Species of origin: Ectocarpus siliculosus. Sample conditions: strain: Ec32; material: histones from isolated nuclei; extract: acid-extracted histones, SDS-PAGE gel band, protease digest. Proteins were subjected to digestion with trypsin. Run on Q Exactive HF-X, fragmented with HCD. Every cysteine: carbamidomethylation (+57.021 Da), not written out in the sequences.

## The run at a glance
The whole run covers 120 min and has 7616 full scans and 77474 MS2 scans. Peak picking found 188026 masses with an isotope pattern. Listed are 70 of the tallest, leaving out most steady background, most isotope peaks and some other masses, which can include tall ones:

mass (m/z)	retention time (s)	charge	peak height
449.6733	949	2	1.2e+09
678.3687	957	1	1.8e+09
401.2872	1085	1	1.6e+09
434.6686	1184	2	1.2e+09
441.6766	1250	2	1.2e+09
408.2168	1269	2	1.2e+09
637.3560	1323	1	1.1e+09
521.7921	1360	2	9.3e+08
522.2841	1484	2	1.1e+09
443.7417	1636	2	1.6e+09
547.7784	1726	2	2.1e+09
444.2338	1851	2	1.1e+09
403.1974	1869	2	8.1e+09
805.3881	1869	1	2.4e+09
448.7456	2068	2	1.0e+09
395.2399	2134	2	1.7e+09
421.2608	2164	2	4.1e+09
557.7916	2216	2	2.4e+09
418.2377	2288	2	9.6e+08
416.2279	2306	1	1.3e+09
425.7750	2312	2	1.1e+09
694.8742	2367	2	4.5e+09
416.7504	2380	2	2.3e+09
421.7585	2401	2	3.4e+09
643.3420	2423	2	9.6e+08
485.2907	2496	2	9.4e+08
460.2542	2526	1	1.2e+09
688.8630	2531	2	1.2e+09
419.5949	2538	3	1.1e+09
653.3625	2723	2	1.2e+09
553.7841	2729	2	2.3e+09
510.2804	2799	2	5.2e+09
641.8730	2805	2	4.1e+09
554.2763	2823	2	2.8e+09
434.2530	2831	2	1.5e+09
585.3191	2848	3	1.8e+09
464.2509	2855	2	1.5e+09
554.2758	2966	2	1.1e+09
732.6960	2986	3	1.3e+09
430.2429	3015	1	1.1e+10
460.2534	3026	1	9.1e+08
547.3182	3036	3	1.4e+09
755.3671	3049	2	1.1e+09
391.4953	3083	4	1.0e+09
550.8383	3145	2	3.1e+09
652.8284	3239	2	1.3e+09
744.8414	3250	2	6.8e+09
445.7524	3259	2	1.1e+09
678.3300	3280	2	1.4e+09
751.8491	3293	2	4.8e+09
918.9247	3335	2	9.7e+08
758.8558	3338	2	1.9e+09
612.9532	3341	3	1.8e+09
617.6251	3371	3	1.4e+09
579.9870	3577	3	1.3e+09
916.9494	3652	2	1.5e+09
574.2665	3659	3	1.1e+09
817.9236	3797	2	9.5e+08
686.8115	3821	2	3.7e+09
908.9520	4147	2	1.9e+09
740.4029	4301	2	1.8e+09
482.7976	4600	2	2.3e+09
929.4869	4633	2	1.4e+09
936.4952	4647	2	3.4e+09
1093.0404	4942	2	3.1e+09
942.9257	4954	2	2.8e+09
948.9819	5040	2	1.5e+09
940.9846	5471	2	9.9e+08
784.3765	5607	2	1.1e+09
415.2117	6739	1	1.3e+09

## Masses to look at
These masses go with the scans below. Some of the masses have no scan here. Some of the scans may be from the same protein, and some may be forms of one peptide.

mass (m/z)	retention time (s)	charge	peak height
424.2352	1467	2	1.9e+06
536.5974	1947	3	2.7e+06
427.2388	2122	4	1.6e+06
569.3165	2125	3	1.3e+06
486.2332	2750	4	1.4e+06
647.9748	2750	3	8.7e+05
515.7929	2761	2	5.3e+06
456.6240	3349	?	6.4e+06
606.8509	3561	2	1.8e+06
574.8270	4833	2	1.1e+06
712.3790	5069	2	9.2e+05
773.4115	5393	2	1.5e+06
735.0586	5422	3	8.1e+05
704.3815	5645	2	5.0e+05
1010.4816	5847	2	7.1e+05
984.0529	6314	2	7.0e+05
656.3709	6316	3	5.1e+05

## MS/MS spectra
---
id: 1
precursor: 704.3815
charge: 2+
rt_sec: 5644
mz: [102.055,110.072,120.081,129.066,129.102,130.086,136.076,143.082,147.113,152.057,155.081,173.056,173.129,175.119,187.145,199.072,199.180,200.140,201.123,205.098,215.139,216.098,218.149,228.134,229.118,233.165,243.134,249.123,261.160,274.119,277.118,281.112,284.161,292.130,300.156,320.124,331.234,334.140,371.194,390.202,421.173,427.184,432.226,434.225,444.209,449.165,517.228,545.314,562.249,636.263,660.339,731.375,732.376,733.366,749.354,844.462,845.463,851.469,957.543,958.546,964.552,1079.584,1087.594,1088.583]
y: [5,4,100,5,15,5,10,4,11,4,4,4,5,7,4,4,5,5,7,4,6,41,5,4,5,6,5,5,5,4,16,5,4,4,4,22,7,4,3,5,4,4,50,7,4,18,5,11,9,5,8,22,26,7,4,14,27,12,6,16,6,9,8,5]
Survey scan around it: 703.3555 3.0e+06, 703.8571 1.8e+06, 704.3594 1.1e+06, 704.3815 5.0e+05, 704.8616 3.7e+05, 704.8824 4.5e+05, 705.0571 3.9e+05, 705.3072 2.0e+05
Fragment ions: y1 +K at 147.113, y2 +A at 218.149, y3 +I at 331.234, y7 at 851.469, y8 +L at 964.552, y9 +D at 1079.584, b2 +TN at 216.098, b4 +ID at 444.209, y1-H2O at 129.102, y1-NH3 at 130.086, y2-H2O at 200.140, y2-NH3 at 201.123, b2-NH3 at 199.072, b4-NH3 at 427.184, int. LFE at 390.202, E immonium at 102.055, F immonium at 120.081
Possible identities:
#1 TNIDLFEMIIAK, probability 99%
Probably mixed in: DGFELIADLPGMK (2+), giving b2 at 173.056, b3 at 320.124, y4 at 432.226, b4 at 449.165, y5 at 545.314, b5 at 562.249, y6 at 660.339, y7 at 731.375, y8 at 844.462, y9 at 957.543

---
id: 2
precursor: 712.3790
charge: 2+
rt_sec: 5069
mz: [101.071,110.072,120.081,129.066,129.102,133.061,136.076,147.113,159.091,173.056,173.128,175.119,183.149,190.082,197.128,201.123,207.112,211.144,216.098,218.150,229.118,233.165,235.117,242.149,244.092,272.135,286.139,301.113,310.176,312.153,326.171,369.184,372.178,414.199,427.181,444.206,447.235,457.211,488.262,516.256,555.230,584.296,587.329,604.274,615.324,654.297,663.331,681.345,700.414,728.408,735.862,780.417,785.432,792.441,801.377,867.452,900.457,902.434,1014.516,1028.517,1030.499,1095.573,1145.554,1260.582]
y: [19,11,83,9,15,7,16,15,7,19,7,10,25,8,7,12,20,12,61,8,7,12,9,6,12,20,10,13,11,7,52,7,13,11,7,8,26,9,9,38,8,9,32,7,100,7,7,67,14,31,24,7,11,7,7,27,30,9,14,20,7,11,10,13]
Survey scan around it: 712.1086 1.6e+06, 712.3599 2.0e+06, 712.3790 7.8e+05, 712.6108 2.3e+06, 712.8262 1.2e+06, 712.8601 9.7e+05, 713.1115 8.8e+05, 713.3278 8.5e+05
Relative to scan 1, this peptide measures about 16.00 Da heavier. Recurring here: that scan's b2, b4, y1 and y2. Moved by the same mass: that scan's y7 to 867.452, y9 to 1095.573.
Fragment ions: y1 +K at 147.113, y2 +A at 218.150, y7 at 867.452, y9 +DL at 1095.573, b2 +TN at 216.098, b4 +ID at 444.206, y1-H2O at 129.102, y2-NH3 at 201.123, b3-NH3 at 312.153, b4-NH3 at 427.181, F immonium at 120.081
Possible identities:
#1 TNIDLFEM[+15.9949]IIAK, probability 99%
Probably mixed in: RDPFVIGDQLSFPLDMFSVPHHYK (4+), giving b2 at 272.135, y2 at 310.176, y3 at 447.235, b4 at 516.256, y4 at 584.296, b5 at 615.324, y5 at 681.345, b6 at 728.408, y6 at 780.417, b7 at 785.432, b8 at 900.457, y8 at 1014.516, b9 at 1028.517, y9 at 1145.554, y10 at 1260.582

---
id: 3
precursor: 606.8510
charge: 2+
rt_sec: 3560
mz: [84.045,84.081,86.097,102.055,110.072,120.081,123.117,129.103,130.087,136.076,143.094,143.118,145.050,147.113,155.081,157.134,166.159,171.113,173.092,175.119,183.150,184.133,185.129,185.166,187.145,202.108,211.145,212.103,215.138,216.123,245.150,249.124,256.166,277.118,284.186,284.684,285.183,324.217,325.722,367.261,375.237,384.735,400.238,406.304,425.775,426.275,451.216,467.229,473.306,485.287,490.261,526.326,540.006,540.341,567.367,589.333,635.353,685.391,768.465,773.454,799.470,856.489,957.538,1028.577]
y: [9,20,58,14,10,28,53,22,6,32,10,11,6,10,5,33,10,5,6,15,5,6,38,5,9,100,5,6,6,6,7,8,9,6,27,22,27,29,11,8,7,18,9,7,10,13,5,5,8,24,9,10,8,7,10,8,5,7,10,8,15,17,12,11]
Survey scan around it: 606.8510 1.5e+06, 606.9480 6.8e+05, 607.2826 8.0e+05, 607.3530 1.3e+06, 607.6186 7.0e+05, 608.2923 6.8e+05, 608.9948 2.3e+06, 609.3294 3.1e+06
Fragment ions: y1 +R at 175.119, y3 +SI at 375.237, y4 +D at 490.261, y5 +V at 589.333, y7 +PL at 799.470, y7²⁺ at 400.238, y8 +G at 856.489, y9 +T at 957.538, y10 +A at 1028.577, b2 +AL at 185.129, b3 +A at 256.166, y6-NH3 at 685.391, a2 at 157.134, L/I immonium at 86.097
Possible identities:
#1 ALATGPLVDSIR, probability 99%

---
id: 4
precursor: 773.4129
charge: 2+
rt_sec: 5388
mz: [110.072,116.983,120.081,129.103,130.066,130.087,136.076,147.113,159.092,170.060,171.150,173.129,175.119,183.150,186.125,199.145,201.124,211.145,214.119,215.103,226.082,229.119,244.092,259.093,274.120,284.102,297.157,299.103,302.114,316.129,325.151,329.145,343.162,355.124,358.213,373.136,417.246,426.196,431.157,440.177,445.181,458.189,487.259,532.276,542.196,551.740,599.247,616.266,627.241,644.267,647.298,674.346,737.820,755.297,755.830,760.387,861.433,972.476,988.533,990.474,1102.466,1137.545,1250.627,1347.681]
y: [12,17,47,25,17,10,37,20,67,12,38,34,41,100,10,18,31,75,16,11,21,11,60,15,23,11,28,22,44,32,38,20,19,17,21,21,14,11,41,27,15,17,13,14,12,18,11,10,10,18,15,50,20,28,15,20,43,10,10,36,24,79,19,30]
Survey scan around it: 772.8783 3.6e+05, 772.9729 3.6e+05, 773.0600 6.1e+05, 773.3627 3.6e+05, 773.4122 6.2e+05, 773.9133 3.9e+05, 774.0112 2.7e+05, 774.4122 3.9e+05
Fragment ions: y1 +R at 175.119, y3 +LE at 417.246, y4 +D at 532.276, y5 +D at 647.298, y6 +L at 760.387, y7 +T at 861.433, y8 +E at 990.474, y9 +F at 1137.545, y10 +L at 1250.627, y11 +P at 1347.681, y11²⁺ at 674.346, b2 +VV at 199.145, y8-H2O at 972.476, a2 at 171.150, int. PLF at 358.213, int. PLFE at 487.259, F immonium at 120.081
Possible identities:
#1 VVPLFETLDDLER, probability 99%

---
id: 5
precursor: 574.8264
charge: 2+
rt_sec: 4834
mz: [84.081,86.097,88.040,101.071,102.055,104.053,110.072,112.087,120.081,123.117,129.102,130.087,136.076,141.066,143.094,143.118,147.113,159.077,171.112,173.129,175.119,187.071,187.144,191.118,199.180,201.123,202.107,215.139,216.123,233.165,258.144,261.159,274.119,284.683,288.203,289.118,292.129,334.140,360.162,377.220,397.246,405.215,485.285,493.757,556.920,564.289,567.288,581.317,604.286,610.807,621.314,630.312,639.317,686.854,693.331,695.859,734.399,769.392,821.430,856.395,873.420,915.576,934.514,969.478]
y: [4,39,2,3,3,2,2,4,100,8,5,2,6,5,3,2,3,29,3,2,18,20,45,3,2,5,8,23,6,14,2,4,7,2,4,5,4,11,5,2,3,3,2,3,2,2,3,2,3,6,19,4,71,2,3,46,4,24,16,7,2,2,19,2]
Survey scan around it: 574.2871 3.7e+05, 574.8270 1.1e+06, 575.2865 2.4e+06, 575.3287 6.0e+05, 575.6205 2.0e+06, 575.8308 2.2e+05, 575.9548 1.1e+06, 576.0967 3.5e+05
Fragment ions: y1 +R at 175.119, y4 +PWY at 621.314, y5 +L at 734.399, y6 +S at 821.430, y7 +L at 934.514, b2 +TL at 215.139, y4-NH3 at 604.286, b4-H2O at 397.246, a2 at 187.144, L/I immonium at 86.097, R-NH3 immonium at 112.087, Y immonium at 136.076
Possible identities:
#1 TLLSLPWYR, probability 99%

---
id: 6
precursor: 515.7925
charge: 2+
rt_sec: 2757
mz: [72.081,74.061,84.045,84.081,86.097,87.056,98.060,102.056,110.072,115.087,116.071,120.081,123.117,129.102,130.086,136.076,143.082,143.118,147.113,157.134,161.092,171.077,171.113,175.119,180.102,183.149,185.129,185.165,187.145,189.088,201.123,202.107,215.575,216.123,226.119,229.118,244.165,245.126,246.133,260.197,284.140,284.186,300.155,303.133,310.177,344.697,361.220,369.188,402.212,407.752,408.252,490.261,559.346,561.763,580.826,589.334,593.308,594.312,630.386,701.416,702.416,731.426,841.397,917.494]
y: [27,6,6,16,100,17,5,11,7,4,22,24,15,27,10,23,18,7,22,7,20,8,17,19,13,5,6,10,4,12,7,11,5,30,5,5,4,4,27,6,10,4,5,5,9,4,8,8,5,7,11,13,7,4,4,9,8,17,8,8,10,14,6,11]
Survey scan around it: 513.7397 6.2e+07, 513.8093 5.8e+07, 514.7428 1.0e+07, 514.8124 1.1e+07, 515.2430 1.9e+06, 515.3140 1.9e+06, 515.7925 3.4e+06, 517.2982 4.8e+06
Fragment ions: y1 +K at 147.113, y2 +L at 260.197, y5 +GEI at 559.346, y6 +A at 630.386, y7 +T at 731.426, y9 +GE at 917.494, b2 +LG at 171.113, b3 +E at 300.155, y1-H2O at 129.102, y1-NH3 at 130.086, a2 at 143.118, T immonium at 74.061, E-H2O immonium at 84.045, K-NH3 immonium at 84.081, L/I immonium at 86.097, E immonium at 102.056
Possible identities:
#1 LGETAGEILK, probability 99%

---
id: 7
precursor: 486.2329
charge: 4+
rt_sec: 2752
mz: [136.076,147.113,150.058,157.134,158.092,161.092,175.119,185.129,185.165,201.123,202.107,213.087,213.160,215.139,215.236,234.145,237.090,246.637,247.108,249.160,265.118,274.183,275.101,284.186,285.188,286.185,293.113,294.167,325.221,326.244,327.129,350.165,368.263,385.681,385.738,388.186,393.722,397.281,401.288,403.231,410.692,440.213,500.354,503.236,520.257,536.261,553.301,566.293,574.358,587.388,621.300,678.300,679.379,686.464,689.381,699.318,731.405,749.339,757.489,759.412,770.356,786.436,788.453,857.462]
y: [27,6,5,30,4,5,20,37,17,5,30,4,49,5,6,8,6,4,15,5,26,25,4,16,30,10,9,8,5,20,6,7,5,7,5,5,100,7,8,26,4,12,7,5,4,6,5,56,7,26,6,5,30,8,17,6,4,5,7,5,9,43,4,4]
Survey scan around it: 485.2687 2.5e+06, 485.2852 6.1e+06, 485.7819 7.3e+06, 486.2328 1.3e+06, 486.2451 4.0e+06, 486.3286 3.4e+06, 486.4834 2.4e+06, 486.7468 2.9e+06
Fragment ions: y1 +R at 175.119, y5 at 678.300, y6 +A at 749.339, y7²⁺ +A at 410.692, y9²⁺ +AN at 503.236, y1-NH3 at 158.092, y2-H2O at 294.167
Possible identities:
#1 AFSHFFSLANAADNHHR, probability 90%

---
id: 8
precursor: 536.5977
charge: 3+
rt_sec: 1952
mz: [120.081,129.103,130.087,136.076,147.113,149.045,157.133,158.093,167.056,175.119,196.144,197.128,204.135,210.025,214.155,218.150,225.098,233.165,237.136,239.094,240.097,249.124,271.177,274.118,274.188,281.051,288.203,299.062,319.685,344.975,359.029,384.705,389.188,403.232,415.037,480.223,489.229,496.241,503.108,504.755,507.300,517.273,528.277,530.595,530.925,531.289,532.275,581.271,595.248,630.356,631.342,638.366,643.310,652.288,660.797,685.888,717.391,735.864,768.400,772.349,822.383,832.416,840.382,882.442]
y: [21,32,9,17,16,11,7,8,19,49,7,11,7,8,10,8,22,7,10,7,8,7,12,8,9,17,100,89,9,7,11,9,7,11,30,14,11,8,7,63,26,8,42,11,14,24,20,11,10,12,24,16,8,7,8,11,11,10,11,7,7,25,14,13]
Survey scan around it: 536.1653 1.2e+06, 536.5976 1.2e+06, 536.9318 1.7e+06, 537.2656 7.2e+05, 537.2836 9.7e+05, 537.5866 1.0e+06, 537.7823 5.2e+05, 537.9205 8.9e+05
Fragment ions: y1 +R at 175.119, y2 +L at 288.203, y3 +D at 403.232, y4 +E at 532.275, y5 +V at 631.342, y6 +H at 768.400, y6²⁺ at 384.705, y7 +N at 882.442, y13²⁺ at 735.864, b2 +HS at 225.098, b8 at 840.382, b9²⁺ +H at 489.229, b12²⁺ +VED at 660.797, y1-NH3 at 158.093, y2-NH3 at 271.177, b6-H2O at 595.248, b8-H2O at 822.383, b9-H2O²⁺ at 480.223, b12-NH3²⁺ at 652.288, parent-H2O³⁺ at 530.595, parent-NH3³⁺ at 530.925
Possible identities:
#1 HSGTETLNHVEDLR, probability 99%

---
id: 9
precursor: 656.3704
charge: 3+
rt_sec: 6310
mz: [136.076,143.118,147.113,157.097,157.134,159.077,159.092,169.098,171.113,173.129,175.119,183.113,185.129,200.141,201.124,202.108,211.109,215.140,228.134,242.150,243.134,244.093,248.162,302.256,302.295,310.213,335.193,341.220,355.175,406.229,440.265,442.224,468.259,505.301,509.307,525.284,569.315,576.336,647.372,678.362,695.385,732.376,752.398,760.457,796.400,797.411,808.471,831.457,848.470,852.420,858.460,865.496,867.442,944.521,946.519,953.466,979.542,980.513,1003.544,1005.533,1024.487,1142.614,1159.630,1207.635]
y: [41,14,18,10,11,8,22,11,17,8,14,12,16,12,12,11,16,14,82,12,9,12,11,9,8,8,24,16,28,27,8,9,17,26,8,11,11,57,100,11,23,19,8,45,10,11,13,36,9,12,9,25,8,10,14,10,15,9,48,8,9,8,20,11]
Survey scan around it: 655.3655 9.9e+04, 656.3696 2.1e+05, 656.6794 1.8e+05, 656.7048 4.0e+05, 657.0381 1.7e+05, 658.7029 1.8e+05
Fragment ions: y1 +K at 147.113, y2 +T at 248.162, y3 +S at 335.193, y4 +A at 406.229, y5 +V at 505.301, y6 +A at 576.336, y7 +A at 647.372, y8 +L at 760.457, y10 +DA at 946.519, y11 +G at 1003.544, y13 +GV at 1159.630, b2 +LN at 228.134, b3 +L at 341.220, b5 +PA at 509.307, b6 +W at 695.385, b7 +L at 808.471, b8 +G at 865.496, b12 at 1207.635, y3-H2O²⁺ at 159.092, y13-NH3 at 1142.614, b2-NH3 at 211.109, b6-NH3 at 678.362, b8-NH3 at 848.470, a2 at 200.141, int. LG-CO at 143.118, int. GV at 157.097, int. AL-CO at 157.134, int. AS at 159.077, int. PA at 169.098, int. LG at 171.113, int. AL at 185.129, int. AAV at 242.150, int. GDA at 244.093, int. PAW at 355.175, int. LPAW at 468.259, int. PAWLG at 525.284
Possible identities:
#1 LNLPAWLGVGDALAAVASTK, probability 99%

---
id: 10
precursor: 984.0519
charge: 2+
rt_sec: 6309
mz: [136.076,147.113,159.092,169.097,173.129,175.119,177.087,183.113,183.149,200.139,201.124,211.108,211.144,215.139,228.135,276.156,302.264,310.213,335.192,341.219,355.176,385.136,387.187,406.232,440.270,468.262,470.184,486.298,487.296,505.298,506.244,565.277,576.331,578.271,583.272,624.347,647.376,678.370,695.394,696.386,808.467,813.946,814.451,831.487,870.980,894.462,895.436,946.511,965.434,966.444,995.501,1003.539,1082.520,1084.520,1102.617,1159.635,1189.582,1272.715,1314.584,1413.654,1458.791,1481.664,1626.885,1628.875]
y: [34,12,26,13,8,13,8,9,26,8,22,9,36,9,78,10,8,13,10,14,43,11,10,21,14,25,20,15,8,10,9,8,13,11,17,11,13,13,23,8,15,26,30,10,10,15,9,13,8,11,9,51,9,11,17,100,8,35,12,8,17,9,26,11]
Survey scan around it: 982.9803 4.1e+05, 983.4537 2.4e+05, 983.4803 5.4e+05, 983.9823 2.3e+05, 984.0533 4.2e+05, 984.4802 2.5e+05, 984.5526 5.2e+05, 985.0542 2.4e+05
Same neutral mass as scan 9, in a different charge state and at about the same time. Recurring here: that scan's y3, y4, y5, y6, y7, y10, y11 and y13.
Fragment ions: y1 +K at 147.113, y3 +ST at 335.192, y4 +A at 406.232, y5 +V at 505.298, y6 +A at 576.331, y7 +A at 647.376, y9 +AL at 831.487, y10 +D at 946.511, y11 +G at 1003.539, y12 +V at 1102.617, y13 +G at 1159.635, y14 +L at 1272.715, y15 +W at 1458.791, y17 +PA at 1626.885, y17²⁺ at 813.946, b2 +LN at 228.135, b3 +L at 341.219, b6 +PAW at 695.394, b7 +L at 808.467, y5-H2O at 487.296, y9-NH3 at 814.451, b2-NH3 at 211.108, b6-NH3 at 678.370, a2 at 200.139, int. PA at 169.097, int. LP-CO at 183.149, int. LP at 211.144, int. PAW at 355.176, int. LPAW at 468.262, int. PAWLGV at 624.347, W immonium at 159.092
Possible identities:
#1 LNLPAWLGVGDALAAVASTK, probability 99%

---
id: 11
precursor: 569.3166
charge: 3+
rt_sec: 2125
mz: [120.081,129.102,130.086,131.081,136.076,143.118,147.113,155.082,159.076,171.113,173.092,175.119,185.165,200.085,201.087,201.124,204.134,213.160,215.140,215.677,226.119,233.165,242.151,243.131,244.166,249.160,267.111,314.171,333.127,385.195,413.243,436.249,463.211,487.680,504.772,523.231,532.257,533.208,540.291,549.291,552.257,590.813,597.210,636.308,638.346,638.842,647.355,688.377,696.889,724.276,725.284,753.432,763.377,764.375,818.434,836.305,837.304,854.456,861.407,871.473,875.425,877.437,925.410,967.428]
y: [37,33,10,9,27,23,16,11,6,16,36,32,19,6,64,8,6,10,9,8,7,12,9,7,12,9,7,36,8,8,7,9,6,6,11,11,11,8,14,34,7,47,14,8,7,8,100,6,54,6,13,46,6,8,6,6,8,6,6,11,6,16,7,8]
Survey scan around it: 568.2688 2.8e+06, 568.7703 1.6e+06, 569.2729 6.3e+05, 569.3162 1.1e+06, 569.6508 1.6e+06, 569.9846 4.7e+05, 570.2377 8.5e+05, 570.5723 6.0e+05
Fragment ions: y1 +R at 175.119, y7 at 871.473, y8²⁺ +H at 504.772, y9²⁺ +A at 540.291, y10²⁺ +T at 590.813, y11²⁺ +L at 647.355, y12²⁺ +V at 696.889, y13²⁺ +L at 753.432, b2 +AE at 201.087, b3 +L at 314.171, b4 +V at 413.243, y7-NH3 at 854.456, y11-H2O²⁺ at 638.346, y11-NH3²⁺ at 638.842, a2 at 173.092, int. LV-CO at 185.165, int. LV at 213.160, int. LT at 215.140
Possible identities:
#1 AELVLTAHPTEVNRR, probability 99%

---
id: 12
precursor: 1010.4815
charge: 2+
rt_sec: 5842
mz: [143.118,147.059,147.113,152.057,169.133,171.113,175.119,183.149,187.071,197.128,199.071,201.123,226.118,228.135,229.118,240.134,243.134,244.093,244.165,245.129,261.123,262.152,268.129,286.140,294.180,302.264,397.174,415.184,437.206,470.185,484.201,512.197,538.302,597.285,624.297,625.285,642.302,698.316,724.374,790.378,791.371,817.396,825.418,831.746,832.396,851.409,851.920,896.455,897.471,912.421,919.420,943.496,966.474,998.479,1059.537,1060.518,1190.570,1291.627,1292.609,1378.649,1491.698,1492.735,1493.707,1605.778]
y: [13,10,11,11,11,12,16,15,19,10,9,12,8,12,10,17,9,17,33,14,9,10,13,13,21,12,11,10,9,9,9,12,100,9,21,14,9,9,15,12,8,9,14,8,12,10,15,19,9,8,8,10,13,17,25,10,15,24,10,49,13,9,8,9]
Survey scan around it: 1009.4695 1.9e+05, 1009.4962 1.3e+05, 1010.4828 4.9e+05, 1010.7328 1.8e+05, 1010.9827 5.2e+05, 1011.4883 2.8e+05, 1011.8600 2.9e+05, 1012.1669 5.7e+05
Fragment ions: y1 +K at 147.113, y2 +F at 294.180, y4 +PF at 538.302, y5 +W at 724.374, y6 +T at 825.418, y7 +A at 896.455, y8 +Y at 1059.537, y9 +M at 1190.570, y10 +T at 1291.627, y11 +S at 1378.649, y13 +NL at 1605.778, b2 +EG at 187.071, b3 +V at 286.140, b4 +E at 415.184, b6 +NL at 642.302, b3-H2O at 268.129, b4-H2O at 397.174, b5-NH3 at 512.197, b6-H2O at 624.297, b6-NH3 at 625.285, int. LS at 201.123, int. NL at 228.135, int. VE at 229.118, int. EN at 244.093, int. PF at 245.129
Possible identities:
#1 EGVENLSTMYATWPFFK, probability 99%

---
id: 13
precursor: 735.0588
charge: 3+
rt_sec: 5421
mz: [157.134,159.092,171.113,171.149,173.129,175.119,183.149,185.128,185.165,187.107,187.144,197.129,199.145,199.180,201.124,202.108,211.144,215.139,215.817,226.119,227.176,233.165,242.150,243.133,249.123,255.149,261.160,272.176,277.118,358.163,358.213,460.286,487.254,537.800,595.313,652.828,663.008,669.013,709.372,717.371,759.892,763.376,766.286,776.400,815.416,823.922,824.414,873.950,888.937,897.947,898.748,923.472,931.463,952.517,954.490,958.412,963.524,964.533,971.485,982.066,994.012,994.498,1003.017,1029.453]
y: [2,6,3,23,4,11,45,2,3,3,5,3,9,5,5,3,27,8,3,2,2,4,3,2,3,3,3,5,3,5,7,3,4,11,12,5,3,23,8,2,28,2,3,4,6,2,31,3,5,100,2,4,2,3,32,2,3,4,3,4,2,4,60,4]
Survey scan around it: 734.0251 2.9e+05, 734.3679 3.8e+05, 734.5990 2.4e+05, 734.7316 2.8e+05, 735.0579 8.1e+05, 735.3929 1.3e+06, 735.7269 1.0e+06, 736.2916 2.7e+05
Compared with scan 4, this peptide measures about 657.34 Da heavier. The peaks in common include that scan's b2 and y1. Moved by the same mass, divided by the ion's charge: scan 4's y11²⁺ to 1003.017 (y17²⁺ here).
Fragment ions: y1 +R at 175.119, y4 +ATL at 460.286, y9²⁺ at 537.800, y10²⁺ +D at 595.313, y11²⁺ +D at 652.828, y12²⁺ +L at 709.372, y13²⁺ +T at 759.892, y14²⁺ +E at 824.414, y15²⁺ +F at 897.947, y16²⁺ +L at 954.490, y17²⁺ +P at 1003.017, y17³⁺ at 669.013, b2 +VV at 199.145, y14-H2O²⁺ at 815.416, y15-H2O²⁺ at 888.937, y17-H2O²⁺ at 994.012, y17-NH3²⁺ at 994.498, a2 at 171.149, int. PL-CO at 183.149, int. TL-CO at 187.144, int. VP at 197.129, int. PL at 211.144, int. TL at 215.139, int. LF-CO at 233.165, int. LE at 243.133, int. FE-CO at 249.123, int. LF at 261.160, int. FE at 277.118, int. DLE at 358.163, int. PLF at 358.213, int. PLFE at 487.254
Possible identities:
#1 VVPLFETLDDLERSEATLR, probability 99%

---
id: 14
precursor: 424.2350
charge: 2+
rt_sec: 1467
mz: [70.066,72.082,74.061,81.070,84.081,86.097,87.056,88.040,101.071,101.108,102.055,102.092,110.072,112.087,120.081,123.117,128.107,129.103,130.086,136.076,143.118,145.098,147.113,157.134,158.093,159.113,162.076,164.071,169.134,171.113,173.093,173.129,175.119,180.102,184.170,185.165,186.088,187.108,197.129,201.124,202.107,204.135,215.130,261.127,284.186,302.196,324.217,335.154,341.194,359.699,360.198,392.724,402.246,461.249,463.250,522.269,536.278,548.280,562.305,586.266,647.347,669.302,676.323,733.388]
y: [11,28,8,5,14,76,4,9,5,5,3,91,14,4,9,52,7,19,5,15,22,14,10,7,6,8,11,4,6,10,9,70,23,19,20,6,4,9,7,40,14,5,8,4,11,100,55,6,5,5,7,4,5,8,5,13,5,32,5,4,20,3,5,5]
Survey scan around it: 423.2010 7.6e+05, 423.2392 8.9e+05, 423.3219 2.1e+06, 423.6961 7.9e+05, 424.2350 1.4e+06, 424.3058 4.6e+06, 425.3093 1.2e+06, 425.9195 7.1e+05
Fragment ions: y1 +R at 175.119, y3 +GQ at 360.198, y4 +T at 461.249, y5 +S at 548.280, y6 +V at 647.347, b2 +SL at 201.124, y1-NH3 at 158.093, a2 at 173.129, V immonium at 72.082, T immonium at 74.061, L/I immonium at 86.097, Q immonium at 101.071, R-NH3 immonium at 112.087
Possible identities:
#1 SLVSTGQR, probability 99%

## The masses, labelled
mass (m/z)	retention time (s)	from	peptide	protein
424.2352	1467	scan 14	SLVSTGQR	PPC
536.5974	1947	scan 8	HSGTETLNHVEDLR	PPC
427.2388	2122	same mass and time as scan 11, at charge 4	AELVLTAHPTEVNRR	PPC
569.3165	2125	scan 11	AELVLTAHPTEVNRR	PPC
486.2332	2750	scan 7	AFSHFFSLANAADNHHR	PPC
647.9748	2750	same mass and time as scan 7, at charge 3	AFSHFFSLANAADNHHR	PPC
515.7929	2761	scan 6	LGETAGEILK	PPC
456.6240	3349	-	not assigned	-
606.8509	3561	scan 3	ALATGPLVDSIR	PPC
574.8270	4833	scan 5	TLLSLPWYR	PPC
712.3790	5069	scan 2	TNIDLFEM[+15.9949]IIAK	PPC
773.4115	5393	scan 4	VVPLFETLDDLER	PPC
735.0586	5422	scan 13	VVPLFETLDDLERSEATLR	PPC
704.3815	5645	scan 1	TNIDLFEMIIAK	PPC
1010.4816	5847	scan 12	EGVENLSTMYATWPFFK	PPC
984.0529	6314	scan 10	LNLPAWLGVGDALAAVASTK	PPC
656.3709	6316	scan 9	LNLPAWLGVGDALAAVASTK	PPC

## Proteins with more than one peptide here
- Scans 1, 2, 3, 4, 5, 6, 7, 8, 9, 10, 11, 12, 13 and 14: 12 peptides of phosphoenolpyruvate carboxylase (PPC, D8LTN1). These scans cover residues 70-83, 117-133, 183-197, 420-439, 564-591, 790-838 and 868-877 of its 949 residues.